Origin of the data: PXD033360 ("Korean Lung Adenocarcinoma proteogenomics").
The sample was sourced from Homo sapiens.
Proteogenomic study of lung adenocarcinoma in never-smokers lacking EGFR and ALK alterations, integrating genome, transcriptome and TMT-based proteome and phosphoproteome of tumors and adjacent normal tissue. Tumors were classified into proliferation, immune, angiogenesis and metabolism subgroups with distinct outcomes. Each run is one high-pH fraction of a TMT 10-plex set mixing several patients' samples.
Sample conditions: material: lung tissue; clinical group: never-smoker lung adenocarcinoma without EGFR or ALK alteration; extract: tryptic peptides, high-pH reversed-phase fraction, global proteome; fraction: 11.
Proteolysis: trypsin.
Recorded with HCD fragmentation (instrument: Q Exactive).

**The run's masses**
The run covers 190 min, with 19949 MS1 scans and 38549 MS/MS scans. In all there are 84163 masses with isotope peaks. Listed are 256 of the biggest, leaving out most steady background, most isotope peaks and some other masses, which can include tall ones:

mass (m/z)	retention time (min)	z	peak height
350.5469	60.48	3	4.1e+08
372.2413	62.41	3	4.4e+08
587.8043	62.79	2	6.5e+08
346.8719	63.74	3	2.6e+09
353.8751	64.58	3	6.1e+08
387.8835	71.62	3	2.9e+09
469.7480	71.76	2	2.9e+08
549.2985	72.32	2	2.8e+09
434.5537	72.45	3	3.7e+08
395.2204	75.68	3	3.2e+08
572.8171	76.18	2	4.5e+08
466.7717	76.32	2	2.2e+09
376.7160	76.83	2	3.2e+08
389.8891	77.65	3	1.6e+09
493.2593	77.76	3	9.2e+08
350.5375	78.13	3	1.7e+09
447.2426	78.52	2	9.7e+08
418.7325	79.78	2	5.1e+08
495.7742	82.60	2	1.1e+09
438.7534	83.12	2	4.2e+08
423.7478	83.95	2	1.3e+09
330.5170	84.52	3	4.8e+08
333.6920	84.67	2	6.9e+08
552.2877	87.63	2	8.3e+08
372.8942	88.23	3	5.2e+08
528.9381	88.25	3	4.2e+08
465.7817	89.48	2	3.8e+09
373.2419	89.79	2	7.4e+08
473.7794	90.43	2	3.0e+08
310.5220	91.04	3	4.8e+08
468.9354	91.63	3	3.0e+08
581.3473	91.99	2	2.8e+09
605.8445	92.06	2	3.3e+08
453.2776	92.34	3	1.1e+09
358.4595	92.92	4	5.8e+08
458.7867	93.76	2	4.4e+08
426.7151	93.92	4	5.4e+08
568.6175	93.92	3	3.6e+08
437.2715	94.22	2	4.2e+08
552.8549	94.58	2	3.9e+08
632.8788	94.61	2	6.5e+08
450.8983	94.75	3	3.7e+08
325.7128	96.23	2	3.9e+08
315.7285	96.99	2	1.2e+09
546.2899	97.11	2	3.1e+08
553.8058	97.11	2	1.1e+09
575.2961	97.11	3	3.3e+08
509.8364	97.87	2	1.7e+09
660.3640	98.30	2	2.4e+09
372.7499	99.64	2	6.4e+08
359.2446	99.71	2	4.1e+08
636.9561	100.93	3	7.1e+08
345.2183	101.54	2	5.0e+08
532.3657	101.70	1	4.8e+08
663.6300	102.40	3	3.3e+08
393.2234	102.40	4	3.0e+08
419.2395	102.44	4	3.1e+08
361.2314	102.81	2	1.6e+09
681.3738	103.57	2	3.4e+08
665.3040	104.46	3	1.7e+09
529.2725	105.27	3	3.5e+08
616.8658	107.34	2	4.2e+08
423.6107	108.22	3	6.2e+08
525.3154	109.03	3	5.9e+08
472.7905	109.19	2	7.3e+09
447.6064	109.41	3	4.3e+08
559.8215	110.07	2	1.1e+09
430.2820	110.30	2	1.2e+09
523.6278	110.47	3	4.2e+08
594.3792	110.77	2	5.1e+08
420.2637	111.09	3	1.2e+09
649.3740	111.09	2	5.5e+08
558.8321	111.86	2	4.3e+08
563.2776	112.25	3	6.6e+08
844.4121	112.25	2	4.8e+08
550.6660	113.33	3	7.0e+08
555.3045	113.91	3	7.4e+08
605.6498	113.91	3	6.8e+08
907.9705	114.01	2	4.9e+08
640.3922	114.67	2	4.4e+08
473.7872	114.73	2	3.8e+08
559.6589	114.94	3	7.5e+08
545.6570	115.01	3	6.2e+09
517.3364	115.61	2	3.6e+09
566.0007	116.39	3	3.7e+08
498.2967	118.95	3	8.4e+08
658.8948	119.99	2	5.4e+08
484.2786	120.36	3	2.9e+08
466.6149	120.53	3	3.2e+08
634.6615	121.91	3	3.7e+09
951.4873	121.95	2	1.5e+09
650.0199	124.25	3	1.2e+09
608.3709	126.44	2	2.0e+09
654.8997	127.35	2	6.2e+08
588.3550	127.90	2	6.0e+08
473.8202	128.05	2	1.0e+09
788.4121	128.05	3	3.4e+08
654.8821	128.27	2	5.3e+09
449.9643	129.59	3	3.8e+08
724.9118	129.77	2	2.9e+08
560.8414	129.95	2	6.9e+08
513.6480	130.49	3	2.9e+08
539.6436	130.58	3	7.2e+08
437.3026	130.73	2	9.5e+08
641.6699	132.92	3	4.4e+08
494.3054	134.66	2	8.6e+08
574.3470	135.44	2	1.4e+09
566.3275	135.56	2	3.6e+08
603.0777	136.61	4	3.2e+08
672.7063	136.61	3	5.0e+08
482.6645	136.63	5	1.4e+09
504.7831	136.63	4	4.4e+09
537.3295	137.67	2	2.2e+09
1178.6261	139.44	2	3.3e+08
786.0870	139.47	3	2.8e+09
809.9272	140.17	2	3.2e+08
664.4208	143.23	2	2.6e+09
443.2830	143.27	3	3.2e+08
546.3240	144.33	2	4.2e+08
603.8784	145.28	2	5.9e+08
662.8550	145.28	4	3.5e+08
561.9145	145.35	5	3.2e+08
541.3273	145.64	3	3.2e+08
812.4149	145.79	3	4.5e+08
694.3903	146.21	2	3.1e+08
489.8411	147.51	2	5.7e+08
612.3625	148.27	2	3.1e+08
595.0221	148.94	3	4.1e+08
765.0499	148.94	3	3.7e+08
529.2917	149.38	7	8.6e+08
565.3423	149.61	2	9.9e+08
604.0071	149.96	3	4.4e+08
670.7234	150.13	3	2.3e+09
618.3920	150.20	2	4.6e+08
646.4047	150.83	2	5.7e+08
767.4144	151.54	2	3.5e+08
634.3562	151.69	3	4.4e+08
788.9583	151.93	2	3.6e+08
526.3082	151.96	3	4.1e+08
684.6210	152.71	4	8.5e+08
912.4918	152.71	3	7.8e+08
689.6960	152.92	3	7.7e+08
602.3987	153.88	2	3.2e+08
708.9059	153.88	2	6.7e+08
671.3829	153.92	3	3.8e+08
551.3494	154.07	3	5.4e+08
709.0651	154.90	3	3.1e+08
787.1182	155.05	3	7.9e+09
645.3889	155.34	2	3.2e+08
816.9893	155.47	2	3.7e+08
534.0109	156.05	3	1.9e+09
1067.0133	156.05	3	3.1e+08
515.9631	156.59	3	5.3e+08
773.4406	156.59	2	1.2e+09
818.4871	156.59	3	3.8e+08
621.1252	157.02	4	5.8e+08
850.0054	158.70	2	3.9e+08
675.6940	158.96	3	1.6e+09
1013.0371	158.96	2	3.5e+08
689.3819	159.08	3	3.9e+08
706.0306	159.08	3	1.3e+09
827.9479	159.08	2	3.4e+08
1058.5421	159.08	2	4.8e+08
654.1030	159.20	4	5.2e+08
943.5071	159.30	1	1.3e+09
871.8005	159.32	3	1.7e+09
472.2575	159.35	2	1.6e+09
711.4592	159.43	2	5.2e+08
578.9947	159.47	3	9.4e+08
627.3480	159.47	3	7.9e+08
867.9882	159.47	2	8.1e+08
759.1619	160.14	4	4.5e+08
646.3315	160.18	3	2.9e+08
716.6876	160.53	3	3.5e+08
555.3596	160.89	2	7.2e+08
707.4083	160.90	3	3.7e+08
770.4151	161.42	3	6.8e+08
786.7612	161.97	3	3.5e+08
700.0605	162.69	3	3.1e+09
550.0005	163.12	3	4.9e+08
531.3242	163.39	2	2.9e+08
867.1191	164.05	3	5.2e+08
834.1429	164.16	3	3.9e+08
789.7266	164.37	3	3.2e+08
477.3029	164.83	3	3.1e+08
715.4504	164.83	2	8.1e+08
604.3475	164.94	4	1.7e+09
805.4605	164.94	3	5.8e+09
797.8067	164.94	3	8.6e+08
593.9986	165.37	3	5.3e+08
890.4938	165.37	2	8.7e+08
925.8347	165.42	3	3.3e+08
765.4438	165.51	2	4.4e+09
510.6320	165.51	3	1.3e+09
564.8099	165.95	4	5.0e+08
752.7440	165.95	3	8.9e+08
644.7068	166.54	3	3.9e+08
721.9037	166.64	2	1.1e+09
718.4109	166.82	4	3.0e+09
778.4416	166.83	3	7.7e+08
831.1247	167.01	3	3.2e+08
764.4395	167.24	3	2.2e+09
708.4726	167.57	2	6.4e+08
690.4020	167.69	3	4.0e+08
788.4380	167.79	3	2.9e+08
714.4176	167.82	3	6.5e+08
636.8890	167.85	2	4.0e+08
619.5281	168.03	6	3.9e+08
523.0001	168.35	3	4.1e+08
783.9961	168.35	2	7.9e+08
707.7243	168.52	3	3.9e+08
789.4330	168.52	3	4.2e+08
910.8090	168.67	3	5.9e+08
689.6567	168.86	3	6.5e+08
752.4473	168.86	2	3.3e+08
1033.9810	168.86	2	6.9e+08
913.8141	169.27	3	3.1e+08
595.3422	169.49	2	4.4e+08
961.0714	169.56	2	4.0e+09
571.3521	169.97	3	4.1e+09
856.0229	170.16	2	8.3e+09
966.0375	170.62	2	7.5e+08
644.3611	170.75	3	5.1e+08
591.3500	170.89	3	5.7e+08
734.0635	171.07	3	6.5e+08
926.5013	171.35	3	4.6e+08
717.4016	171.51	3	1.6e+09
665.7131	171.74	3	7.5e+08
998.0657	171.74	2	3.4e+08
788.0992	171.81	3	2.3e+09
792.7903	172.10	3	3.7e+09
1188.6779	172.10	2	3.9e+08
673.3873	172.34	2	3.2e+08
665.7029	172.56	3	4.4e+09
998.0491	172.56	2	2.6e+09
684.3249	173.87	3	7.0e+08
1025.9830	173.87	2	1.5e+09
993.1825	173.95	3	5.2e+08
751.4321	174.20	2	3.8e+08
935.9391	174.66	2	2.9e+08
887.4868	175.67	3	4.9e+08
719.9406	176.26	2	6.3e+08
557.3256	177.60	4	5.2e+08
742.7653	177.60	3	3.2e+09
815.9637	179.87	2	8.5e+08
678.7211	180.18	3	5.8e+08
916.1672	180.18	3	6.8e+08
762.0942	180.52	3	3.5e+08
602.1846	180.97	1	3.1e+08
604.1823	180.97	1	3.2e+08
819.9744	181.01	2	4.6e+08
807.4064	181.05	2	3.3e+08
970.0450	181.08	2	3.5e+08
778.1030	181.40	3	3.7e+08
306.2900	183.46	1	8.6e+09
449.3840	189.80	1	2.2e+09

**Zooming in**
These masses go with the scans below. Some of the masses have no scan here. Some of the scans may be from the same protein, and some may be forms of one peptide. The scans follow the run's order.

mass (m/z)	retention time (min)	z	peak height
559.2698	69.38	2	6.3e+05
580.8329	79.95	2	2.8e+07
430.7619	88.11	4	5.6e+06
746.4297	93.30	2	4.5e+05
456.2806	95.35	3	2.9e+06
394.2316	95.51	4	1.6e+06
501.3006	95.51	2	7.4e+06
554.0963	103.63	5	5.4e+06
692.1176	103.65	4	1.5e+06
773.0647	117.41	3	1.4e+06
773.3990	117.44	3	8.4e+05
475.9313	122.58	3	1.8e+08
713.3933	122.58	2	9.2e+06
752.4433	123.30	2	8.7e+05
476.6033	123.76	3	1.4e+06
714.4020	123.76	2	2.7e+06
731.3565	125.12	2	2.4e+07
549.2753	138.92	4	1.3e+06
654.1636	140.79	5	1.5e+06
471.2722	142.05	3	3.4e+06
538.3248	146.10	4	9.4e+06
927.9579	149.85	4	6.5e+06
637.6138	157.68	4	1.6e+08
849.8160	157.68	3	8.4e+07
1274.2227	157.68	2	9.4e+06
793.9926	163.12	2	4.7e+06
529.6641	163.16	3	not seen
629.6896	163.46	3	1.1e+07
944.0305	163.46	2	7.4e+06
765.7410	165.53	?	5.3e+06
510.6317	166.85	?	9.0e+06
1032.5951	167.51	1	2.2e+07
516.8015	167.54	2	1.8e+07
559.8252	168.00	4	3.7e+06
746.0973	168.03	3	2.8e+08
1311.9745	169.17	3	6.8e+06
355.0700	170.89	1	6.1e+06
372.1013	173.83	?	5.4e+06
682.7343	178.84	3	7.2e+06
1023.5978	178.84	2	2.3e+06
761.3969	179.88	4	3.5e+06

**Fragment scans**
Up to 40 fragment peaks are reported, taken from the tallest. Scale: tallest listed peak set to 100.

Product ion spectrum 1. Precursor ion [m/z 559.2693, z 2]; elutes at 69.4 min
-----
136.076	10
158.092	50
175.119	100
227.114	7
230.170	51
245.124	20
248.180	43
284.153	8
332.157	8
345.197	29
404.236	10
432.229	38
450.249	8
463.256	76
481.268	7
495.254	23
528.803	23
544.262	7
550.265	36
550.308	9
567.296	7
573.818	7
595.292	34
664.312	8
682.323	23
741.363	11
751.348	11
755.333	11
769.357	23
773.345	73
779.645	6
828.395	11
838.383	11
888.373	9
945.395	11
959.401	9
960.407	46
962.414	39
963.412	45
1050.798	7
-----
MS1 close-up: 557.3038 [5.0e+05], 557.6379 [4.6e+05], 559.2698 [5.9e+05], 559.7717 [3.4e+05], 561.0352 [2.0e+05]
Likeliest peptide: [TMT6plex]-DSYSSSSR [0.98]
Source protein: RNA-binding motif protein, X chromosome (RBMX, P38159) (or a close relative)
Fragment matches:
136.076: Y immonium
158.092: y(1)-NH3
175.119: y(1)
230.170: intact tag
245.124: y(2)-NH3
332.157: y(3)-NH3
345.197: b(1)
404.236: a(2)
432.229: b(2)
550.265: p-H2O^2
567.296: a(3)
595.292: b(3)
664.312: b(4)-H2O
682.323: b(4)
741.363: a(5)
751.348: b(5)-H2O
755.333: y(7)-H2O
769.357: b(5)
773.345: y(7)
838.383: b(6)-H2O

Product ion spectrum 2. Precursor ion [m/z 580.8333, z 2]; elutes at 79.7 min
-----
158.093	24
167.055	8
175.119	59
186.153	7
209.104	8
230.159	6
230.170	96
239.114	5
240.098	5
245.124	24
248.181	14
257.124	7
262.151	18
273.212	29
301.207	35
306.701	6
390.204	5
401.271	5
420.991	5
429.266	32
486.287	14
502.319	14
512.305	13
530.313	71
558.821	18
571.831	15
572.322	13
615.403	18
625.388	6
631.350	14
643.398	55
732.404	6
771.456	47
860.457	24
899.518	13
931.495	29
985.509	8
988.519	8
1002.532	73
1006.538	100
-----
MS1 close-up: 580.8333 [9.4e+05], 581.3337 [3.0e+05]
Likeliest peptide: [TMT6plex]-AQTLQQSR [0.99]
Source protein: Transitional endoplasmic reticulum ATPase (VCP, P55072)
Fragment matches:
158.093: y(1)-NH3
175.119: y(1)
230.170: intact tag
245.124: y(2)-NH3
257.124: int QQ
262.151: y(2)
273.212: a(1)
301.207: b(1)
401.271: a(2)
429.266: b(2)
502.319: a(3)
512.305: b(3)-H2O
530.313: b(3)
571.831: p-H2O^2
572.322: p-NH3^2
615.403: a(4)
625.388: b(4)-H2O
631.350: y(5)
643.398: b(4)
732.404: y(6)
771.456: b(5)
860.457: y(7)
899.518: b(6)

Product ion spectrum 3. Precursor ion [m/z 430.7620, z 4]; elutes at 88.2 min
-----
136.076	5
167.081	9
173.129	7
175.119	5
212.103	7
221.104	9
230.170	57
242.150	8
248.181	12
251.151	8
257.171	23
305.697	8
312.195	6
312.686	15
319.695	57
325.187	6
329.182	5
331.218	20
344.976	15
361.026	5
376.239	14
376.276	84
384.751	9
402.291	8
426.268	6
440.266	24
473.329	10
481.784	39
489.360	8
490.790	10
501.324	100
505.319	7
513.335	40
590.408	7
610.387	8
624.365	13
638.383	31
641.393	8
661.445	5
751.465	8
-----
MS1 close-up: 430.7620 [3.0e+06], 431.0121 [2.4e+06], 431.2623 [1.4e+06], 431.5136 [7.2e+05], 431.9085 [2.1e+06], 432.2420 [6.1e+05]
Likeliest peptide: [TMT6plex]-TVAHLQTVQHK[TMT6plex] [0.99]
Source protein: Long-chain specific acyl-CoA dehydrogenase, mitochondrial (ACADL, P28330)
Fragment matches:
230.170: intact tag
242.150: int LQ
251.151: int HL
257.171: y(2)^2
312.686: y(3)-NH3^2
319.695: b(4)^2
329.182: int QTV
331.218: b(1)
376.239: b(5)^2
376.276: y(1)
402.291: a(2)
440.266: b(6)^2
473.329: a(3)
481.784: b(7)-H2O^2
490.790: b(7)^2
501.324: b(3)
513.335: y(2)
610.387: a(4)
624.365: y(3)-NH3
638.383: b(4)
641.393: y(3)
751.465: b(5)

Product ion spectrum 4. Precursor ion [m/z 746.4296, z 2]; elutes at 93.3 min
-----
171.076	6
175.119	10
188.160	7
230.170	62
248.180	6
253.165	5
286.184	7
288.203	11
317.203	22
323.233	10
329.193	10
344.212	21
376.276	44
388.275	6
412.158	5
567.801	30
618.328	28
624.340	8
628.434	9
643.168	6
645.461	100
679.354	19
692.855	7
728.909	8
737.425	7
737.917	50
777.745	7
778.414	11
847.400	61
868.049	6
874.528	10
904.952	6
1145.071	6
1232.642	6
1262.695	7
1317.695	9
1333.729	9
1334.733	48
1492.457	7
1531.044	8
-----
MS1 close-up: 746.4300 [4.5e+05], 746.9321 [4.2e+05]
Likeliest peptide: [TMT6plex]-SVSDNDIRK[TMT6plex] [0.90]
Source protein: Transitional endoplasmic reticulum ATPase (VCP, P55072)
Fragment matches:
230.170: intact tag
317.203: b(1)
376.276: y(1)
388.275: a(2)
618.328: b(4)
628.434: y(3)-NH3
645.461: y(3)
737.425: p-H2O^2
737.917: p-NH3^2
847.400: b(6)
874.528: y(5)

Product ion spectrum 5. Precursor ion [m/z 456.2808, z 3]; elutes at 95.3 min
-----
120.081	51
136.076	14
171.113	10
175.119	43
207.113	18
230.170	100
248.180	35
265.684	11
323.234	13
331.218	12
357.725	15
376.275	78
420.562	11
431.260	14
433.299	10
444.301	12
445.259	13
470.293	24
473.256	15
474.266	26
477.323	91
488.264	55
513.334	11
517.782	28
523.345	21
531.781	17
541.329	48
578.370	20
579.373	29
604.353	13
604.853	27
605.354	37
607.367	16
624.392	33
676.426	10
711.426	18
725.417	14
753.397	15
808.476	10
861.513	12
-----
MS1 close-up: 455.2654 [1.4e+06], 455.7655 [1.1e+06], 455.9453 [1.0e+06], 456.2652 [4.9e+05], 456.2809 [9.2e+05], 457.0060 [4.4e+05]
Likeliest peptide: [TMT6plex]-RTAPSFTK[TMT6plex] as its M+1 isotope [0.95]
Source protein: Protein-associating with the carboxyl-terminal domain of ezrin (SCYL3, Q8IZE3)
Fragment matches:
120.081: F immonium
230.170: intact tag
376.275: y(1)
431.260: y(6)-H2O^2
445.259: b(6)^2
470.293: b(2)-NH3
477.323: y(2)
541.329: b(3)-NH3
607.367: y(3)-NH3
624.392: y(3)
711.426: y(4)
725.417: b(5)-NH3
808.476: y(5)

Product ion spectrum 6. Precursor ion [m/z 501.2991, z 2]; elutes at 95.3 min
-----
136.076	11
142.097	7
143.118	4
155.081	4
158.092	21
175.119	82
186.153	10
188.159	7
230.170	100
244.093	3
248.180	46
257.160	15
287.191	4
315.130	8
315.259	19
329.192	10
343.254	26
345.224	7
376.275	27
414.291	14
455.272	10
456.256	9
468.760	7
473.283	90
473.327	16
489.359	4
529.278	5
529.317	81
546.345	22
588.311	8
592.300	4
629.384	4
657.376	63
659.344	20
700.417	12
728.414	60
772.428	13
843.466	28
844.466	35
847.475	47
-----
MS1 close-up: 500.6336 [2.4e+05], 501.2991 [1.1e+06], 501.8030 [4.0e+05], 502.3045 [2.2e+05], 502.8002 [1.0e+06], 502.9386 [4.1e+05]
Likeliest peptide: [TMT6plex]-LADQAVR [0.99]
Source protein: Bridging integrator 2 (BIN2, Q9UBW5)
Fragment matches:
158.092: y(1)-NH3
175.119: y(1)
230.170: intact tag
244.093: int DQ
257.160: y(2)-NH3
315.130: int ADQ
315.259: a(1)
343.254: b(1)
345.224: y(3)
414.291: b(2)
455.272: y(4)-H2O
456.256: y(4)-NH3
473.283: y(4)
529.317: b(3)
588.311: y(5)
629.384: a(4)
657.376: b(4)
659.344: y(6)
700.417: a(5)
728.414: b(5)

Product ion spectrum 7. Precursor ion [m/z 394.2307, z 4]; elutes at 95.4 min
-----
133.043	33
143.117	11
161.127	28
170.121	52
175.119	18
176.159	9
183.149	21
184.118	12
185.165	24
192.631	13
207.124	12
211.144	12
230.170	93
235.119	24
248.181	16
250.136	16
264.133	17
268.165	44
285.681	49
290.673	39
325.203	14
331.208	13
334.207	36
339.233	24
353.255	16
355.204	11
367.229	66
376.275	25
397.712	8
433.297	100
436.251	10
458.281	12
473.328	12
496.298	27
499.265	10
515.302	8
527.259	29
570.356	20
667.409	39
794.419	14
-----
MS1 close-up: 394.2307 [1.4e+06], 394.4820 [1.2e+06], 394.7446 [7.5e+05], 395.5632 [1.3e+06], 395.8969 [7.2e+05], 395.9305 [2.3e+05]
Likeliest peptide: [TMT6plex]-HC[Carbamidomethyl]PLGIPHGK[TMT6plex] [0.99]
Source protein: HEAT repeat-containing protein 5A (HEATR5A, Q86XA9)
Fragment matches:
133.043: C(cam) immonium
183.149: int PL-CO
184.118: b(1)^2
207.124: int PH-CO
211.144: int PL
230.170: intact tag
235.119: int PH
264.133: b(2)^2
268.165: int PLG
285.681: y(3)^2
334.207: y(4)^2
339.233: a(1)
367.229: b(1)
376.275: y(1)
397.712: b(5)^2
433.297: y(2)
499.265: a(2)
527.259: b(2)
570.356: y(3)
667.409: y(4)
794.419: b(5)

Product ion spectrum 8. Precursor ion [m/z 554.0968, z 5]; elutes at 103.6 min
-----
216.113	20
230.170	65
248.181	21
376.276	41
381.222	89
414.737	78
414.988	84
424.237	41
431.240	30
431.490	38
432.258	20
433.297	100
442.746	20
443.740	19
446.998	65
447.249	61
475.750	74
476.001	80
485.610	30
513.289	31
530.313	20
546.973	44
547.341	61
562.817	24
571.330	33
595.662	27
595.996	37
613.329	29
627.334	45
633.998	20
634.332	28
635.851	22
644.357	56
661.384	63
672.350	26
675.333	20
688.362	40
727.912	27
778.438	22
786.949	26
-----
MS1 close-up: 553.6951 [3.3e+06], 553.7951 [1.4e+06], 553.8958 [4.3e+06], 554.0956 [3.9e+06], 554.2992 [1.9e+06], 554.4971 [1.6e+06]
Likeliest peptide: [TMT6plex]-IIREREDEIATM[Oxidation]EC[Carbamidomethyl]INNGK[TMT6plex] as its M+1 isotope [0.85] or another sequence or form [0.15]
Source protein: 4-trimethylaminobutyraldehyde dehydrogenase (ALDH9A1, P49189)
Fragment matches:
230.170: intact tag
376.276: y(1)
381.222: b(7)^3
424.237: b(8)^3
433.297: y(2)
485.610: b(10)^3
530.313: y(3)-NH3
547.341: y(3)
562.817: b(7)-NH3^2
571.330: b(7)^2
627.334: b(8)-NH3^2
635.851: b(8)^2
644.357: y(4)-NH3
661.384: y(4)
727.912: b(10)^2
778.438: b(11)^2

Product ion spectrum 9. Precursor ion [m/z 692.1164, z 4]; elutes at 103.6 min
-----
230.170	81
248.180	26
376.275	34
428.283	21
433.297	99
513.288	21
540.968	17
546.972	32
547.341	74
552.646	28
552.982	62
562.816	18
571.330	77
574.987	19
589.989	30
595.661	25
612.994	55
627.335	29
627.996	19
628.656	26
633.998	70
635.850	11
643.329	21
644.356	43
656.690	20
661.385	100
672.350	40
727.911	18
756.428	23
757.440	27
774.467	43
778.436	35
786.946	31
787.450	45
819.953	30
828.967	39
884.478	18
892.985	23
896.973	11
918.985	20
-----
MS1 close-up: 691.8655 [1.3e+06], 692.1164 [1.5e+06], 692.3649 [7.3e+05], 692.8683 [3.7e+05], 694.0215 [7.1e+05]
Likeliest peptide: [TMT6plex]-IIREREDEIATM[Oxidation]EC[Carbamidomethyl]INNGK[TMT6plex] [0.99]
Source protein: 4-trimethylaminobutyraldehyde dehydrogenase (ALDH9A1, P49189)
Fragment matches:
230.170: intact tag
376.275: y(1)
433.297: y(2)
547.341: y(3)
562.816: b(7)-NH3^2
571.330: b(7)^2
627.335: b(8)-NH3^2
635.850: b(8)^2
644.356: y(4)-NH3
661.385: y(4)
727.911: b(10)^2
757.440: y(5)-NH3
774.467: y(5)
778.436: b(11)^2

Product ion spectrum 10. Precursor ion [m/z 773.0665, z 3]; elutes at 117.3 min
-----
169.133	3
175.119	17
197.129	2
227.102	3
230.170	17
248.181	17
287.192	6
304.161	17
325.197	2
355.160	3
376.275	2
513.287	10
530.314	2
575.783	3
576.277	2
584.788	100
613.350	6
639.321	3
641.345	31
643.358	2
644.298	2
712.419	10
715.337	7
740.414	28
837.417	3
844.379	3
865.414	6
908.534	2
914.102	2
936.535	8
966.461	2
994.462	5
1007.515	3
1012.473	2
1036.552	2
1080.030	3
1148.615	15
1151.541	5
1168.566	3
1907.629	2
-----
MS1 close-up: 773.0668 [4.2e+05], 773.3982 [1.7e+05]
Likeliest peptide: [TMT6plex]-GPEQVPVPDPAREAGGPEER as its M+1 isotope [0.99]
Source protein: Solute carrier family 38 member 10 (SLC38A10, Q9HBR0)
Fragment matches:
169.133: int VP-CO
175.119: y(1)
197.129: int VP
227.102: int PE
230.170: intact tag
287.192: b(1)
304.161: y(2)
325.197: int PAR
355.160: int PEQ
513.287: b(3)
575.783: y(11)-H2O^2
576.277: y(11)-NH3^2
584.788: y(11)^2
613.350: a(4)
641.345: b(4)
644.298: y(6)
712.419: a(5)
715.337: y(7)
740.414: b(5)
844.379: y(8)
908.534: a(7)
936.535: b(7)
1148.615: b(9)
1151.541: y(11)-NH3
1168.566: y(11)

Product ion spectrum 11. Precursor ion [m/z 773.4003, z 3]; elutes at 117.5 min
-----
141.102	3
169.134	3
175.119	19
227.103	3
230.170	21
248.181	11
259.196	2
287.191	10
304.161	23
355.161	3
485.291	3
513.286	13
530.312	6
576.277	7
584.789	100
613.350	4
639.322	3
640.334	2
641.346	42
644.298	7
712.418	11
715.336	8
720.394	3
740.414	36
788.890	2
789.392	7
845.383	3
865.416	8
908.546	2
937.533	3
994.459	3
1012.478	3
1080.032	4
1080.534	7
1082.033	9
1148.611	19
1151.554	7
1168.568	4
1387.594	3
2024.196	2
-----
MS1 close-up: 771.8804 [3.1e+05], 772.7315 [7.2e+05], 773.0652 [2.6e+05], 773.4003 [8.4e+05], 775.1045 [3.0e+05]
Likeliest peptide: [TMT6plex]-GPEQVPVPDPAREAGGPEER as its M+2 isotope [0.90]
Source protein: Solute carrier family 38 member 10 (SLC38A10, Q9HBR0)
Fragment matches:
175.119: y(1)
227.103: int PE
230.170: intact tag
259.196: a(1)
287.191: b(1)
304.161: y(2)
355.161: int PEQ
485.291: a(3)
513.286: b(3)
576.277: y(11)-NH3^2
584.789: y(11)^2
613.350: a(4)
641.346: b(4)
644.298: y(6)
712.418: a(5)
715.336: y(7)
740.414: b(5)
788.890: y(15)^2
789.392: y(15)^2 isotope
1148.611: b(9)
1168.568: y(11)

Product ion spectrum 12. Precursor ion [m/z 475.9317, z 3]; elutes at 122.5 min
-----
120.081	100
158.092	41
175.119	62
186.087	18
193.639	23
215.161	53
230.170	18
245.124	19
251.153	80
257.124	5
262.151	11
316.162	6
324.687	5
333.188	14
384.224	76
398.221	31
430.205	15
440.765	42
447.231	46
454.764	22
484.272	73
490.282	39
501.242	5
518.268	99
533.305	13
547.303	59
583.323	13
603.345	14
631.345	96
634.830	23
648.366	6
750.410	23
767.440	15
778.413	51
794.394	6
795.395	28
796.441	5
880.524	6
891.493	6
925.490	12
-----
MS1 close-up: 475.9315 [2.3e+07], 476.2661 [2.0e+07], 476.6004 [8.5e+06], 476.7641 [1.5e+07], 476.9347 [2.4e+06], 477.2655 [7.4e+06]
Likeliest peptide: [TMT6plex]-RDFFLANASR [0.99]
Source protein: Calpain-1 catalytic subunit (CAPN1, P07384)
Fragment matches:
120.081: F immonium
158.092: y(1)-NH3
175.119: y(1)
186.087: int AN
193.639: b(1)^2
230.170: intact tag
245.124: y(2)-NH3
251.153: b(2)^2
257.124: int ANA
262.151: y(2)
316.162: y(3)-NH3
324.687: b(3)^2
333.188: y(3)
398.221: b(4)^2
430.205: y(4)-NH3
447.231: y(4)
454.764: b(5)^2
484.272: b(2)-NH3
490.282: b(6)^2
501.242: y(5)-NH3
518.268: y(5)
547.303: b(7)^2
648.366: b(3)
891.493: b(5)-NH3
925.490: y(8)

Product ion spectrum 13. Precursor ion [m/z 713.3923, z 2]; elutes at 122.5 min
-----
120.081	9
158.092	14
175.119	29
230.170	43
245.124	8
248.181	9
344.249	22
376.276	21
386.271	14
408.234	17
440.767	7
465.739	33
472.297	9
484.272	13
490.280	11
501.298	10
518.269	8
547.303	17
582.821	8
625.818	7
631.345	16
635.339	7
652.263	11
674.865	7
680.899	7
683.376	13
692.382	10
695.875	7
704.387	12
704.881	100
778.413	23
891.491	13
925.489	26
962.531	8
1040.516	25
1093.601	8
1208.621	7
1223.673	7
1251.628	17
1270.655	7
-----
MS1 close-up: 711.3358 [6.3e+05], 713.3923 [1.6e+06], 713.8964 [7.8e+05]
Same neutral mass as scan 12, at another charge and at about the same time. Recurring here: that scan's b(6)^2, b(7)^2, y(1), y(5) and y(8).
Likeliest peptide: [TMT6plex]-RDFFLANASR [0.99]
Source protein: Calpain-1 catalytic subunit (CAPN1, P07384)
Fragment matches:
120.081: F immonium
158.092: y(1)-NH3
175.119: y(1)
230.170: intact tag
245.124: y(2)-NH3
386.271: b(1)
484.272: b(2)-NH3
490.280: b(6)^2
501.298: b(2)
518.269: y(5)
547.303: b(7)^2
582.821: b(8)^2
704.387: p-H2O^2
704.881: p-NH3^2
778.413: y(7)
891.491: b(5)-NH3
925.489: y(8)
962.531: b(6)-NH3
1040.516: y(9)
1093.601: b(7)

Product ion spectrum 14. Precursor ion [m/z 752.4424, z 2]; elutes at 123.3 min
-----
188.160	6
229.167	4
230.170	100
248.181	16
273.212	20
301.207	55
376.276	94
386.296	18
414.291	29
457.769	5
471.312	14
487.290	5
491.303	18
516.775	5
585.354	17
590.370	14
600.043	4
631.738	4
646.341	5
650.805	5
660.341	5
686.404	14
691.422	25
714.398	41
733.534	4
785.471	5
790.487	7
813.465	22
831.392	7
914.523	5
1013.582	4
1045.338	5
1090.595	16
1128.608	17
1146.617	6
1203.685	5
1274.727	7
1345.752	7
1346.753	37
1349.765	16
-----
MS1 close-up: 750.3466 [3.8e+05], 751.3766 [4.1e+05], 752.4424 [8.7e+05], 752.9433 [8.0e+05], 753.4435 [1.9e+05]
Likeliest peptide: [TMT6plex]-AIGNEVTVDK[TMT6plex] [0.99]
Source protein: Cell division cycle protein 16 homolog (CDC16, Q13042)
Fragment matches:
230.170: intact tag
273.212: a(1)
301.207: b(1)
376.276: y(1)
386.296: a(2)
414.291: b(2)
471.312: b(3)
491.303: y(2)
585.354: b(4)
590.370: y(3)
686.404: a(5)
691.422: y(4)
714.398: b(5)
785.471: a(6)
790.487: y(5)
813.465: b(6)
914.523: b(7)
1013.582: b(8)
1090.595: y(8)
1128.608: b(9)
1203.685: y(9)

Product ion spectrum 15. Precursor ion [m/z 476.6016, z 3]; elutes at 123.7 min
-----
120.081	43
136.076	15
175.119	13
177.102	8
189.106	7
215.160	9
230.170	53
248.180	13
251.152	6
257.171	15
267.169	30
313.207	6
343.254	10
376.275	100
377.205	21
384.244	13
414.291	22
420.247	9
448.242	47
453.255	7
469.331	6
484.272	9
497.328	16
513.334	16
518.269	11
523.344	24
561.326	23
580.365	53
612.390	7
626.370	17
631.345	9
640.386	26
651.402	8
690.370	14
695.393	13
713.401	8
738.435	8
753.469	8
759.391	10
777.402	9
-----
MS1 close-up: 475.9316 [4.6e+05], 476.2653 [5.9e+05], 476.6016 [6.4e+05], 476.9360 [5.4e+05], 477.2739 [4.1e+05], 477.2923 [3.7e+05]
Likeliest peptide: [TMT6plex]-M[Oxidation]AIESAGFK[TMT6plex] [0.99]
Source protein: Calpain-1 catalytic subunit (CAPN1, P07384)
Fragment matches:
120.081: F immonium
230.170: intact tag
376.275: y(1)
377.205: b(1)
384.244: b(2)-CH4SO
420.247: a(2)
448.242: b(2)
497.328: b(3)-CH4SO
523.344: y(2)
561.326: b(3)
580.365: y(3)
626.370: b(4)-CH4SO
651.402: y(4)
690.370: b(4)
713.401: b(5)-CH4SO
738.435: y(5)
759.391: b(5)-H2O
777.402: b(5)

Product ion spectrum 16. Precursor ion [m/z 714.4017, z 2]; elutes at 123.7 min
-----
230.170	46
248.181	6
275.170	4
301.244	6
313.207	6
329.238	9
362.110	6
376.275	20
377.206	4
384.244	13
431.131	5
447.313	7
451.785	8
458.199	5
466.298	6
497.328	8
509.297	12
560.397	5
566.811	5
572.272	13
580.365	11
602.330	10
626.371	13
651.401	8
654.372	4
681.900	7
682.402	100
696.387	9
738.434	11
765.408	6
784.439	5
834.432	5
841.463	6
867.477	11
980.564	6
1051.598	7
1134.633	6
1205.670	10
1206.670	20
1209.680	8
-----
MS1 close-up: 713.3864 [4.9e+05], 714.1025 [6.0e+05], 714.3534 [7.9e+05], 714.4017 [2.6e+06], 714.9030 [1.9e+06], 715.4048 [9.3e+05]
Same neutral mass as scan 15, at another charge and at about the same time. Shared peaks include scan 15's b(1), y(1), y(3), y(4) and y(5).
Likeliest peptide: [TMT6plex]-M[Oxidation]AIESAGFK[TMT6plex] [0.99]
Source protein: Calpain-1 catalytic subunit (CAPN1, P07384)
Fragment matches:
230.170: intact tag
376.275: y(1)
377.206: b(1)
384.244: b(2)-CH4SO
497.328: b(3)-CH4SO
580.365: y(3)
626.371: b(4)-CH4SO
651.401: y(4)
682.402: p-CH4SO^2
738.434: y(5)
784.439: b(6)-CH4SO
841.463: b(7)-CH4SO
867.477: y(6)
980.564: y(7)
1051.598: y(8)

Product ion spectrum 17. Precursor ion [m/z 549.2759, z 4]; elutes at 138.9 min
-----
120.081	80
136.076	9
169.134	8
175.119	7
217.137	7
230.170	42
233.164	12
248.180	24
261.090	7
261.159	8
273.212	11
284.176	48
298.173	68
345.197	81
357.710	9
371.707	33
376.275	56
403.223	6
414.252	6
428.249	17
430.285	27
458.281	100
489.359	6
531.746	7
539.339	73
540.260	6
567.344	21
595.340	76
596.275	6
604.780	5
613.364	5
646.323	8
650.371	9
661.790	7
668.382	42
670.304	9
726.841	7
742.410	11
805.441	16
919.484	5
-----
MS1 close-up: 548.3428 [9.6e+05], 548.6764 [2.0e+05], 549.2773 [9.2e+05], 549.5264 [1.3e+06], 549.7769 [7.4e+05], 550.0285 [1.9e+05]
Likeliest peptide: [TMT6plex]-DLHFLMEC[Carbamidomethyl]NHEYK[TMT6plex] [0.99]
Source protein: Sorting nexin-9 (SNX9, Q9Y5X1)
Fragment matches:
120.081: F immonium
136.076: Y immonium
230.170: intact tag
233.164: int FL-CO
261.090: int ME
261.159: int FL
298.173: b(3)^2
345.197: b(1)
371.707: b(4)^2
376.275: y(1)
403.223: y(4)^2
428.249: b(5)^2
430.285: a(2)
458.281: b(2)
531.746: y(6)-NH3^2
539.339: y(2)
540.260: y(6)^2
567.344: a(3)
595.340: b(3)
604.780: y(7)^2
650.371: y(3)-H2O
661.790: y(8)-NH3^2
668.382: y(3)
670.304: y(8)^2
726.841: y(9)^2
742.410: b(4)
805.441: y(4)
919.484: y(5)

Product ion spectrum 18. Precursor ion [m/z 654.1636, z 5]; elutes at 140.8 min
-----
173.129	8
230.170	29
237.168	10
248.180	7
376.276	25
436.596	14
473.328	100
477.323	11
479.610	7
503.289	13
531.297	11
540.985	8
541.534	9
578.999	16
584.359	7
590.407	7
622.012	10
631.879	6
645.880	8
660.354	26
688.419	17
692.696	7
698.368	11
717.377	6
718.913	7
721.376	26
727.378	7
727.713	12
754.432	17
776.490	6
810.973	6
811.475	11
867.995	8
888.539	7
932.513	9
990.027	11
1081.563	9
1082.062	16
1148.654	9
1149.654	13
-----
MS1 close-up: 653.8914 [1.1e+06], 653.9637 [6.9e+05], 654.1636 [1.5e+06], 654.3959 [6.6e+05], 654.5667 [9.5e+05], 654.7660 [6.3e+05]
Likeliest peptide: [TMT6plex]-NRPNRLIVDEAINEDNSVVSLSQPK[TMT6plex] as its M+1 isotope [0.95]
Source protein: Transitional endoplasmic reticulum ATPase (VCP, P55072)
Fragment matches:
230.170: intact tag
237.168: y(2)^2
376.276: y(1)
436.596: b(9)^3
473.328: y(2)
479.610: b(10)^3
503.289: b(11)^3
540.985: b(12)^3
578.999: b(13)^3
584.359: y(3)-NH3
622.012: b(14)^3
645.880: b(9)-NH3^2
660.354: b(15)^3
688.419: y(4)
698.368: b(16)^3
718.913: b(10)^2
727.378: b(17)^3
727.713: b(17)^3 isotope
754.432: b(11)^2
810.973: b(12)^2
811.475: b(12)^2 isotope
867.995: b(13)^2
888.539: y(6)
932.513: b(14)^2
990.027: b(15)^2
1081.563: b(17)-H2O^2
1082.062: b(17)-NH3^2

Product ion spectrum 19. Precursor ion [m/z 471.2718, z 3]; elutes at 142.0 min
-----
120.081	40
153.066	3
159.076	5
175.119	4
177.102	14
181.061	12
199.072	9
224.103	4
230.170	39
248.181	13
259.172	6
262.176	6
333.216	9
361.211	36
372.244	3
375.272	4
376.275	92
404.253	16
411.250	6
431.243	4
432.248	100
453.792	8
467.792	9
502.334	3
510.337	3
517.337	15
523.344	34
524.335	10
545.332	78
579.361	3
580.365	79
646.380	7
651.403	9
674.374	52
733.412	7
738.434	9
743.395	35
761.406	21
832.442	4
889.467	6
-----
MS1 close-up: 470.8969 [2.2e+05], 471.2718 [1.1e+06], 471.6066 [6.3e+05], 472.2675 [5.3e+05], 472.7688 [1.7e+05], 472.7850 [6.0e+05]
Compared with scan 15, the neutral mass is about 15.99 Da lighter. The peaks in common include that scan's y(1), y(2), y(3), y(4) and y(5). Shifted by that mass: scan 15's b(1) to 361.211, b(2) to 432.248, b(3) to 545.332, b(4) to 674.374, b(5) to 761.406.
Likeliest peptide: [TMT6plex]-MAIESAGFK[TMT6plex] [0.99]
Source protein: Calpain-1 catalytic subunit (CAPN1, P07384)
Fragment matches:
120.081: F immonium
159.076: int SA
230.170: intact tag
262.176: y(2)^2
333.216: a(1)
361.211: b(1)
376.275: y(1)
404.253: a(2)
432.248: b(2)
517.337: a(3)
523.344: y(2)
545.332: b(3)
580.365: y(3)
646.380: a(4)
651.403: y(4)
674.374: b(4)
733.412: a(5)
738.434: y(5)
743.395: b(5)-H2O
761.406: b(5)
832.442: b(6)
889.467: b(7)

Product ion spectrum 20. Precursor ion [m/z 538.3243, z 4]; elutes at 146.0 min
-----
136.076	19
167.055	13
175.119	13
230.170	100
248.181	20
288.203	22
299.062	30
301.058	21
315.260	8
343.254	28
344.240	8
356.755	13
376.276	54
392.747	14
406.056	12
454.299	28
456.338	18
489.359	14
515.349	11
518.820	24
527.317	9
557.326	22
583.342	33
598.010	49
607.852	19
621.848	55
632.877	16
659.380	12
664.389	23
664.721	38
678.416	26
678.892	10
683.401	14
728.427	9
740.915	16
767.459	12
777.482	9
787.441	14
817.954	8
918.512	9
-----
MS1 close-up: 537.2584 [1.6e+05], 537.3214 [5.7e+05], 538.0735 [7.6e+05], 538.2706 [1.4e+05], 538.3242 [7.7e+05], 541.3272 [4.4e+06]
Likeliest peptide: [TMT6plex]-LIGRDTVEEIVYRK[TMT6plex] as its M+1 isotope [0.99]
Source protein: Chromodomain-helicase-DNA-binding protein 1-like (CHD1L, Q86WJ1)
Fragment matches:
136.076: Y immonium
230.170: intact tag
315.260: a(1)
343.254: b(1)
376.276: y(1)
392.747: b(5)^2
454.299: y(5)^2
456.338: b(2)
515.349: y(2)-NH3
518.820: y(6)^2
557.326: b(8)^2
583.342: y(7)^2
621.848: b(9)^2
632.877: y(8)^2
678.416: y(3)-NH3
683.401: y(9)^2
740.915: y(10)^2
767.459: b(5)-NH3
777.482: y(4)-NH3

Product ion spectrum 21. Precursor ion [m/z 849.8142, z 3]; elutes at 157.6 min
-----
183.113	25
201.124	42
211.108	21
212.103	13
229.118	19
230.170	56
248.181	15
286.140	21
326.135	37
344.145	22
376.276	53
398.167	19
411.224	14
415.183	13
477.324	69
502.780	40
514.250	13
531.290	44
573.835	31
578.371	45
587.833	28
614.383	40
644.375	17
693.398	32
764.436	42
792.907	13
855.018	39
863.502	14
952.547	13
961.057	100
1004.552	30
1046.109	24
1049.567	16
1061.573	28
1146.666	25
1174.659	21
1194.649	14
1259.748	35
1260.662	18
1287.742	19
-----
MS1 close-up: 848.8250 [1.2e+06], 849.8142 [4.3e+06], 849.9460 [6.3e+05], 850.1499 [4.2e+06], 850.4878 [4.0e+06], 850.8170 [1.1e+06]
Likeliest peptide: EVDIGIPDATGRLEILQIHTK[TMT6plex] [0.90]
Source protein: Transitional endoplasmic reticulum ATPase (VCP, P55072)
Fragment matches:
201.124: a(2)
211.108: b(2)-H2O
229.118: b(2)
230.170: intact tag
286.140: int DIG
326.135: b(3)-H2O
344.145: b(3)
376.276: y(1)
477.324: y(2)
514.250: b(5)
614.383: y(3)
855.018: y(13)^2
952.547: y(15)-NH3^2
961.057: y(15)^2
1046.109: y(17)^2

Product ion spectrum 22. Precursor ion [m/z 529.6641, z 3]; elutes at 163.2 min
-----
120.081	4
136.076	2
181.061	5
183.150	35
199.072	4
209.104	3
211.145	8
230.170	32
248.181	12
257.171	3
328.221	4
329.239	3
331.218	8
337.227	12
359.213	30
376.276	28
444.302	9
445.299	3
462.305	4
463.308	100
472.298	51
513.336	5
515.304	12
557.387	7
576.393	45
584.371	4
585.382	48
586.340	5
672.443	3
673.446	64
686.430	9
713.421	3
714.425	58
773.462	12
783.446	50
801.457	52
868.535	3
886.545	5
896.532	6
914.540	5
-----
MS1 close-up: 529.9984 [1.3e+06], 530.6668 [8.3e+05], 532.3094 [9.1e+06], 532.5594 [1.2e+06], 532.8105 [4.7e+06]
Likeliest peptide: [TMT6plex]-ELLESLPLSK[TMT6plex] [0.99]
Source protein: Cell division cycle protein 16 homolog (CDC16, Q13042)
Fragment matches:
183.150: int LP-CO
211.145: int LP
230.170: intact tag
328.221: y(4)-H2O^2
331.218: a(1)
337.227: y(4)^2
359.213: b(1)
376.276: y(1)
444.302: a(2)
445.299: y(2)-H2O
463.308: y(2)
472.298: b(2)
557.387: a(3)
576.393: y(3)
585.382: b(3)
673.446: y(4)
686.430: a(4)
714.425: b(4)
773.462: a(5)
783.446: b(5)-H2O
801.457: b(5)
886.545: a(6)
896.532: b(6)-H2O
914.540: b(6)

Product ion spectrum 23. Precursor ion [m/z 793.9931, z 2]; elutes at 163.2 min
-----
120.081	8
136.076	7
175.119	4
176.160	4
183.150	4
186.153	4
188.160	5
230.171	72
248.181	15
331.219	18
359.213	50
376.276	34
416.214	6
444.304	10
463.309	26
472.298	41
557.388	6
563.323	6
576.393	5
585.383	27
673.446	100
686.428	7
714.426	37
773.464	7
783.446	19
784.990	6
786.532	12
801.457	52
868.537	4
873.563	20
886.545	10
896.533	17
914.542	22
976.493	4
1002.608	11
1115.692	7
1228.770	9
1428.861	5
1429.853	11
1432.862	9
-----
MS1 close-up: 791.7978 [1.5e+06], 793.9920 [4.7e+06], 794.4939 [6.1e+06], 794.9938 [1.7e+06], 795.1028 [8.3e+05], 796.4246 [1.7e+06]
Same neutral mass as scan 22, at another charge and at about the same time. The peaks in common include that scan's b(3), b(4), b(5), b(6), y(1), y(2), y(3) and y(4).
Likeliest peptide: [TMT6plex]-ELLESLPLSK[TMT6plex] [0.99]
Source protein: Cell division cycle protein 16 homolog (CDC16, Q13042)
Fragment matches:
230.171: intact tag
331.219: a(1)
359.213: b(1)
376.276: y(1)
444.304: a(2)
463.309: y(2)
472.298: b(2)
557.388: a(3)
576.393: y(3)
585.383: b(3)
673.446: y(4)
686.428: a(4)
714.426: b(4)
773.464: a(5)
783.446: b(5)-H2O
784.990: p-H2O^2
786.532: y(5)
801.457: b(5)
873.563: y(6)
886.545: a(6)
896.533: b(6)-H2O
914.542: b(6)
1002.608: y(7)
1115.692: y(8)
1228.770: y(9)

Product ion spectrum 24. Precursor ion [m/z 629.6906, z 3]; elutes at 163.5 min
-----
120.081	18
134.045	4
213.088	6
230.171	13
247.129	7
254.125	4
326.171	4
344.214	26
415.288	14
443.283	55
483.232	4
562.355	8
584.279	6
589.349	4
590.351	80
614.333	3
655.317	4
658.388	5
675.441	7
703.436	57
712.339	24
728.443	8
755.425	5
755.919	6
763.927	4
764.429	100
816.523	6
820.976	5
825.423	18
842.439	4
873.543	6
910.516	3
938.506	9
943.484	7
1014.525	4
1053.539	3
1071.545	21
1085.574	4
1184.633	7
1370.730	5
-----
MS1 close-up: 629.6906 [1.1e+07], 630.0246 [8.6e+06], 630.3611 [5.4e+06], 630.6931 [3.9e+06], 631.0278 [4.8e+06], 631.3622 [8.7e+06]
Likeliest peptide: [TMT6plex]-NVFIIGATNRPDIID [0.99]
Source protein: Transitional endoplasmic reticulum ATPase (VCP, P55072)
Fragment matches:
120.081: F immonium
134.045: y(1)
213.088: int PD
230.171: intact tag
247.129: y(2)
326.171: int PDI
344.214: b(1)
415.288: a(2)
443.283: b(2)
483.232: int NRPD
562.355: a(3)
590.351: b(3)
658.388: b(10)^2
675.441: a(4)
703.436: b(4)
755.425: b(12)-H2O^2
755.919: b(12)-NH3^2
764.429: b(12)^2
816.523: b(5)
820.976: b(13)^2
842.439: y(7)
873.543: b(6)
943.484: y(8)
1014.525: y(9)
1053.539: y(10)-H2O
1071.545: y(10)
1184.633: y(11)

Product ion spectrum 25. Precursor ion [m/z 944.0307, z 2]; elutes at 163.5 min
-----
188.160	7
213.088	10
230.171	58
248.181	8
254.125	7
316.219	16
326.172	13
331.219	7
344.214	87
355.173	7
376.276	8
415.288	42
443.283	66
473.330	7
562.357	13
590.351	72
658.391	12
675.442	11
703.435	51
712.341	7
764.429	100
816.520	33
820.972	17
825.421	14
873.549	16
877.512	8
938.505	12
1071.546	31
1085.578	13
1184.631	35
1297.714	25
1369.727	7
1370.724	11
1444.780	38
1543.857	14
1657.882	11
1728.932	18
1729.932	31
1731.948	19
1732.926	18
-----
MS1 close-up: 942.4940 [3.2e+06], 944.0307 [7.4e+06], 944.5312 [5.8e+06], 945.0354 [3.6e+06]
The same neutral mass as scan 24, at another charge and at about the same time. The peaks in common include that scan's b(4), b(5), b(6), b(10)^2, b(12)^2, b(13)^2, y(10) and y(11).
Likeliest peptide: [TMT6plex]-NVFIIGATNRPDIID [0.99]
Source protein: Transitional endoplasmic reticulum ATPase (VCP, P55072)
Fragment matches:
213.088: int PD
230.171: intact tag
316.219: a(1)
326.172: int PDI
344.214: b(1)
415.288: a(2)
443.283: b(2)
562.357: a(3)
590.351: b(3)
658.391: b(10)^2
675.442: a(4)
703.435: b(4)
764.429: b(12)^2
816.520: b(5)
820.972: b(13)^2
873.549: b(6)
877.512: b(14)^2
1071.546: y(10)
1184.631: y(11)
1297.714: y(12)
1444.780: y(13)
1543.857: y(14)

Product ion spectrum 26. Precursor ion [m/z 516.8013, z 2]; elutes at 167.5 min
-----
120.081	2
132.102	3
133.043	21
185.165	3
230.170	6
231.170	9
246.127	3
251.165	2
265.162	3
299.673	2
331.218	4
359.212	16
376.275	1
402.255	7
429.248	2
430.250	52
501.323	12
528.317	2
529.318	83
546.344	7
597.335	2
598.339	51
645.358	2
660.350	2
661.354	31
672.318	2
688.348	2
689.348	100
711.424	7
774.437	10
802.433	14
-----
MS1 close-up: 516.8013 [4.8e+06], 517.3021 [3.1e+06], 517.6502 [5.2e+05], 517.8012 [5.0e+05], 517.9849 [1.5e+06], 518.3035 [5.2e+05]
Likeliest peptide: [TMT6plex]-EAVC[Carbamidomethyl]IVL [0.99]
Source protein: Transitional endoplasmic reticulum ATPase (VCP, P55072)
Fragment matches:
132.102: y(1)
133.043: C(cam) immonium
230.170: intact tag
231.170: y(2)
331.218: a(1)
359.212: b(1)
402.255: a(2)
430.250: b(2)
501.323: a(3)
529.318: b(3)
661.354: a(4)
689.348: b(4)
774.437: a(5)
802.433: b(5)

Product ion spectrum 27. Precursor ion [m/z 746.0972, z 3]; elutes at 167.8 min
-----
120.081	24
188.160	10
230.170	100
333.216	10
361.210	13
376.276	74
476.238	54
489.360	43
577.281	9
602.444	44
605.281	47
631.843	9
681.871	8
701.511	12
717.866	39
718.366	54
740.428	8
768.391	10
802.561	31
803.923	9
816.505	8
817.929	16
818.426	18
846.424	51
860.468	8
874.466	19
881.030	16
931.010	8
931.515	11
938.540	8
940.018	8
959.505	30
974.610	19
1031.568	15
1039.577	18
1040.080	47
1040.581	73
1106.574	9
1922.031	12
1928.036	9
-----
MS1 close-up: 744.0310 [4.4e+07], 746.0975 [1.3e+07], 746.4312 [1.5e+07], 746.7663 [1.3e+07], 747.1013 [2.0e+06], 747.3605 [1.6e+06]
Likeliest peptide: [TMT6plex]-MDELQLFRGDTVLLK[TMT6plex] [0.99]
Source protein: Transitional endoplasmic reticulum ATPase (VCP, P55072)
Fragment matches:
120.081: F immonium
230.170: intact tag
333.216: a(1)
361.210: b(1)
376.276: y(1)
476.238: b(2)
489.360: y(2)
577.281: a(3)
602.444: y(3)
605.281: b(3)
631.843: b(8)^2
701.511: y(4)
717.866: b(10)^2
718.366: b(4)
740.428: p-NH3^3
768.391: b(11)^2
802.561: y(5)
816.505: y(12)^2
817.929: b(12)^2
818.426: a(5)
846.424: b(5)
874.466: b(13)^2
881.030: y(13)^2
931.010: b(14)^2
931.515: a(6)
938.540: y(14)^2
959.505: b(6)
974.610: y(7)
1106.574: b(7)

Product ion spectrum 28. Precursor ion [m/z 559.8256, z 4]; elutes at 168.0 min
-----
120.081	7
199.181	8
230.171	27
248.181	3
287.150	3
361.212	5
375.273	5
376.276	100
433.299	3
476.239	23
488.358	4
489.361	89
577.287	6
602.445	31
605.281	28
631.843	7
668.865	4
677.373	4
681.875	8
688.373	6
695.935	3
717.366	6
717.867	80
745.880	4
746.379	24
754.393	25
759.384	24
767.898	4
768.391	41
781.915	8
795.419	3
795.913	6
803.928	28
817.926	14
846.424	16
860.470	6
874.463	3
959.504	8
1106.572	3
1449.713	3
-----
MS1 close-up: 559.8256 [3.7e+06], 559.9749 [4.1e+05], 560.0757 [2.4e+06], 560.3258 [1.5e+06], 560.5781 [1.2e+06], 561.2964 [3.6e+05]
The same neutral mass as scan 27, at another charge and at about the same time. Shared peaks include that scan's b(8)^2, b(10)^2, b(11)^2, b(12)^2, b(13)^2, y(1), y(2) and y(3).
Likeliest peptide: [TMT6plex]-MDELQLFRGDTVLLK[TMT6plex] [0.99]
Source protein: Transitional endoplasmic reticulum ATPase (VCP, P55072)
Fragment matches:
120.081: F immonium
230.171: intact tag
361.212: b(1)
376.276: y(1)
476.239: b(2)
489.361: y(2)
577.287: a(3)
602.445: y(3)
605.281: b(3)
631.843: b(8)^2
695.935: y(10)^2
717.867: b(10)^2
759.384: b(11)-H2O^2
768.391: b(11)^2
817.926: b(12)^2
846.424: b(5)
874.463: b(13)^2
959.504: b(6)
1106.572: b(7)

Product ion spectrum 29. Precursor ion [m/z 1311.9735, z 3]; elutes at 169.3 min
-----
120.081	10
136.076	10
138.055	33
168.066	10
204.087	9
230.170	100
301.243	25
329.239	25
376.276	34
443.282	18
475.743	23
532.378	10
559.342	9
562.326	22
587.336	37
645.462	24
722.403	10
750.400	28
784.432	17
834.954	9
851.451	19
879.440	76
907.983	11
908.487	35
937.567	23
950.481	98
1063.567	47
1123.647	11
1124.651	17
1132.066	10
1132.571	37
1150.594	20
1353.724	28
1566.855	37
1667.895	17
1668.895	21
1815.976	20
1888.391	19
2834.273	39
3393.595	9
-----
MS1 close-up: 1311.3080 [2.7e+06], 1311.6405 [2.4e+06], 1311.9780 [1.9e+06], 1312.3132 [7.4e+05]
Likeliest peptide: [TMT6plex]-VNGSYEALSGGSTSEGFEDFTGGVTEWYELRK[TMT6plex] as its M+3 isotope [0.99]
Source protein: Calpain-1 catalytic subunit (CAPN1, P07384)
Fragment matches:
120.081: F immonium
136.076: Y immonium
230.170: intact tag
301.243: a(1)
329.239: b(1)
376.276: y(1)
443.282: b(2)
532.378: y(2)
559.342: a(4)
562.326: y(6)^2
587.336: b(4)
645.462: y(3)
722.403: a(5)
750.400: b(5)
851.451: a(6)
879.440: b(6)
907.983: y(13)^2
908.487: y(13)^2 isotope
937.567: y(5)
950.481: b(7)
1063.567: b(8)
1123.647: y(6)
1124.651: y(6) isotope
1132.066: y(17)^2
1132.571: y(17)^2 isotope
1150.594: b(9)
1566.855: y(11)
1667.895: y(12)
1668.895: y(12) isotope

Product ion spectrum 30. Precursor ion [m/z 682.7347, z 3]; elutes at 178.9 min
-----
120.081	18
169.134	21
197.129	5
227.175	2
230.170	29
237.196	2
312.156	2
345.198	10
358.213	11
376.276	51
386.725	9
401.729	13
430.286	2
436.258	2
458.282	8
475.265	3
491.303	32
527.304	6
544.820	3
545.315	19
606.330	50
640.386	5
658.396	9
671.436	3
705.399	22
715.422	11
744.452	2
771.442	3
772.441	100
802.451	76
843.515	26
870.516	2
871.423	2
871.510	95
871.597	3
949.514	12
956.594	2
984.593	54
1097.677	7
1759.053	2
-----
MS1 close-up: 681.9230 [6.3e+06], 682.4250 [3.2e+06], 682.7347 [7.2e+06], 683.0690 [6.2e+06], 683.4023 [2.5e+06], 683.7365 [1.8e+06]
Likeliest peptide: [TMT6plex]-DLSLGGVLLFPVDDK[TMT6plex] [0.99]
Source protein: Chromodomain-helicase-DNA-binding protein 1-like (CHD1L, Q86WJ1)
Fragment matches:
120.081: F immonium
169.134: int PV-CO
197.129: int PV
227.175: int LL
230.170: intact tag
312.156: int PVD
345.198: b(1)
358.213: int LFP
376.276: y(1)
401.729: y(5)^2
430.286: a(2)
458.282: b(2)
475.265: y(6)^2
491.303: y(2)
527.304: b(3)-H2O
545.315: b(3)
606.330: y(3)
640.386: b(4)-H2O
658.396: b(4)
705.399: y(4)
715.422: b(5)
744.452: a(6)
772.441: b(6)
802.451: y(5)
843.515: a(7)
871.510: b(7)
949.514: y(6)
956.594: a(8)
984.593: b(8)
1097.677: b(9)

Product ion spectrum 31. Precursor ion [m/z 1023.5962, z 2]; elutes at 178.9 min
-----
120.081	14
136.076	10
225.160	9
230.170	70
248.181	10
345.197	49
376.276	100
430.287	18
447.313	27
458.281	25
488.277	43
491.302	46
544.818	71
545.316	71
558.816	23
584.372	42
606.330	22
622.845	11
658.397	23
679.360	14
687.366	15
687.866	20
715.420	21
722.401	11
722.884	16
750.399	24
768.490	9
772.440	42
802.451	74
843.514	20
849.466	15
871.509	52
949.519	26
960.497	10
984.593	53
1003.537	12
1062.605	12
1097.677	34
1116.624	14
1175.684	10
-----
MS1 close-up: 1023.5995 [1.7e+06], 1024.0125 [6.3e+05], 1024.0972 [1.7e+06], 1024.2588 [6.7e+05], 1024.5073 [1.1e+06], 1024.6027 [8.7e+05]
The same neutral mass as scan 30, in a different charge state and at about the same time. Shared peaks include that scan's b(7), b(8), b(9), y(1), y(2), y(3), y(5) and y(6).
Likeliest peptide: [TMT6plex]-DLSLGGVLLFPVDDK[TMT6plex] [0.99]
Source protein: Chromodomain-helicase-DNA-binding protein 1-like (CHD1L, Q86WJ1)
Fragment matches:
120.081: F immonium
230.170: intact tag
345.197: b(1)
376.276: y(1)
430.287: a(2)
458.281: b(2)
491.302: y(2)
545.316: b(3)
606.330: y(3)
658.397: b(4)
715.420: b(5)
772.440: b(6)
802.451: y(5)
843.514: a(7)
871.509: b(7)
949.519: y(6)
984.593: b(8)
1062.605: y(7)
1097.677: b(9)
1175.684: y(8)

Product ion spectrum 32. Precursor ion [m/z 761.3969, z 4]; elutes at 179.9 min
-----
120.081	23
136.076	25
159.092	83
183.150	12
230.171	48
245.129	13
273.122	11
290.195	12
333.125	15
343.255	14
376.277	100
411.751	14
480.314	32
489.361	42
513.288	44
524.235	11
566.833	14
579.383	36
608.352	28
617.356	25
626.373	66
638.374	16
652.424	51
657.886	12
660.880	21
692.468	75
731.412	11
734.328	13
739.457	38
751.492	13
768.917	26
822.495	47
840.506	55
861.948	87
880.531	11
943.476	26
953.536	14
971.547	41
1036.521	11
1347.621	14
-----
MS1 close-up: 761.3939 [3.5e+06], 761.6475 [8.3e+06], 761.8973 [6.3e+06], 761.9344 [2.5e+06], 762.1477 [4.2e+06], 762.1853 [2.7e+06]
Likeliest peptide: [TMT6plex]-GPELLTMW[Oxidation]FGESEANVREIFDK[TMT6plex] [0.80] or [TMT6plex]-GPELLTM[Oxidation]WFGESEANVREIFDK[TMT6plex] [0.10]
The peaks do not settle the modification site.
Source protein: Transitional endoplasmic reticulum ATPase (VCP, P55072)
Fragment matches under the best match:
120.081: F immonium
159.092: W immonium
230.171: intact tag
376.277: y(1)
513.288: b(3)
626.373: b(4)
638.374: y(3)
660.880: y(9)^2
739.457: b(5)
768.917: y(11)^2
822.495: b(6)-H2O
840.506: b(6)
861.948: y(13)^2
953.536: b(7)-H2O
971.547: b(7)
1036.521: y(15)^2

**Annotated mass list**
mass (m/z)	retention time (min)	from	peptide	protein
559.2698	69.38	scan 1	[TMT6plex]-DSYSSSSR	RBMX (or a close relative)
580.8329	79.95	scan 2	[TMT6plex]-AQTLQQSR	VCP
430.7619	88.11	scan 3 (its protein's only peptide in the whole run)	[TMT6plex]-TVAHLQTVQHK[TMT6plex]	ACADL (rests on one peptide)
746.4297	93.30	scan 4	[TMT6plex]-SVSDNDIRK[TMT6plex]	VCP
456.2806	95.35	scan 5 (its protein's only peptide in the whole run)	[TMT6plex]-RTAPSFTK[TMT6plex] as its M+1 isotope	SCYL3 (rests on one peptide)
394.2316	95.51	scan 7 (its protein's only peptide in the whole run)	[TMT6plex]-HC[Carbamidomethyl]PLGIPHGK[TMT6plex]	HEATR5A (rests on one peptide)
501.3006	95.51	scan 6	[TMT6plex]-LADQAVR	BIN2
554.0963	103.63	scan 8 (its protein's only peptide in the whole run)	[TMT6plex]-IIREREDEIATM[Oxidation]EC[Carbamidomethyl]INNGK[TMT6plex] as its M+1 isotope	ALDH9A1 (rests on one peptide)
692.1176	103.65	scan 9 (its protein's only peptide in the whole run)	[TMT6plex]-IIREREDEIATM[Oxidation]EC[Carbamidomethyl]INNGK[TMT6plex]	ALDH9A1 (rests on one peptide)
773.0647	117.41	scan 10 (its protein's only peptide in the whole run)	[TMT6plex]-GPEQVPVPDPAREAGGPEER as its M+1 isotope	SLC38A10 (rests on one peptide)
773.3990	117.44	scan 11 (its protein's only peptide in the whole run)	[TMT6plex]-GPEQVPVPDPAREAGGPEER as its M+2 isotope	SLC38A10 (rests on one peptide)
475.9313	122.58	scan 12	[TMT6plex]-RDFFLANASR	CAPN1
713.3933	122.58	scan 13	[TMT6plex]-RDFFLANASR	CAPN1
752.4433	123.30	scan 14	[TMT6plex]-AIGNEVTVDK[TMT6plex]	CDC16
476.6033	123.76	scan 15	[TMT6plex]-M[Oxidation]AIESAGFK[TMT6plex]	CAPN1
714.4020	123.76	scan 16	[TMT6plex]-M[Oxidation]AIESAGFK[TMT6plex]	CAPN1
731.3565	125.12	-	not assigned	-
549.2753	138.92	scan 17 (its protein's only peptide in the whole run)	[TMT6plex]-DLHFLMEC[Carbamidomethyl]NHEYK[TMT6plex]	SNX9 (rests on one peptide)
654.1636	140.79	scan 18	[TMT6plex]-NRPNRLIVDEAINEDNSVVSLSQPK[TMT6plex] as its M+1 isotope	VCP
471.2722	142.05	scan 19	[TMT6plex]-MAIESAGFK[TMT6plex]	CAPN1
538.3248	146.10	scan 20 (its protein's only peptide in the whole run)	[TMT6plex]-LIGRDTVEEIVYRK[TMT6plex] as its M+1 isotope	CHD1L (rests on one peptide)
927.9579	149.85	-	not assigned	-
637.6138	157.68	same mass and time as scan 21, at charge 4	EVDIGIPDATGRLEILQIHTK[TMT6plex]	VCP
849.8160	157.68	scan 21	EVDIGIPDATGRLEILQIHTK[TMT6plex]	VCP
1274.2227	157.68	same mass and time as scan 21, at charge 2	EVDIGIPDATGRLEILQIHTK[TMT6plex]	VCP
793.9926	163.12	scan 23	[TMT6plex]-ELLESLPLSK[TMT6plex]	CDC16
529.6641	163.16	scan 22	[TMT6plex]-ELLESLPLSK[TMT6plex]	CDC16
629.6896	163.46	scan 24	[TMT6plex]-NVFIIGATNRPDIID	VCP
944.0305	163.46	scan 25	[TMT6plex]-NVFIIGATNRPDIID	VCP
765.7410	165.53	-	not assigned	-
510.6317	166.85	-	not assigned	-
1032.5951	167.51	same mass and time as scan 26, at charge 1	[TMT6plex]-EAVC[Carbamidomethyl]IVL	VCP
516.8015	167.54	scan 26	[TMT6plex]-EAVC[Carbamidomethyl]IVL	VCP
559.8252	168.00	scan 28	[TMT6plex]-MDELQLFRGDTVLLK[TMT6plex]	VCP
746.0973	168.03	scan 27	[TMT6plex]-MDELQLFRGDTVLLK[TMT6plex]	VCP
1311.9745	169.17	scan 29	[TMT6plex]-VNGSYEALSGGSTSEGFEDFTGGVTEWYELRK[TMT6plex] as its M+3 isotope	CAPN1
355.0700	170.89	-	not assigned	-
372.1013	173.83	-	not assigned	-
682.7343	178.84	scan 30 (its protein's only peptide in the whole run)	[TMT6plex]-DLSLGGVLLFPVDDK[TMT6plex]	CHD1L (rests on one peptide)
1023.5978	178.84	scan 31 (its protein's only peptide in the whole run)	[TMT6plex]-DLSLGGVLLFPVDDK[TMT6plex]	CHD1L (rests on one peptide)
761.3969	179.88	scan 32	[TMT6plex]-GPELLTMW[Oxidation]FGESEANVREIFDK[TMT6plex] (site uncertain)	VCP

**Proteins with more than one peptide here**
- Scans 2, 4, 18, 21, 24, 25, 26, 27, 28 and 32: 8 peptides of Transitional endoplasmic reticulum ATPase (VCP, P55072). These scans cover residues 21-60, 66-72, 366-386, 544-565, 616-630, 746-754 and 759-766 of its 806 residues.
- Scans 12, 13, 15, 16, 19 and 29: 3 peptides of Calpain-1 catalytic subunit (CAPN1, P07384). These scans cover residues 198-229, 462-471 and 642-650 of its 714 residues.
- Scans 14, 22 and 23: 2 peptides of Cell division cycle protein 16 homolog (CDC16, Q13042). These scans cover residues 183-192 and 434-443 of its 620 residues.
- Scans 20, 30 and 31: 2 peptides of Chromodomain-helicase-DNA-binding protein 1-like (CHD1L, Q86WJ1). These scans cover residues 469-482 and 774-788 of its 897 residues.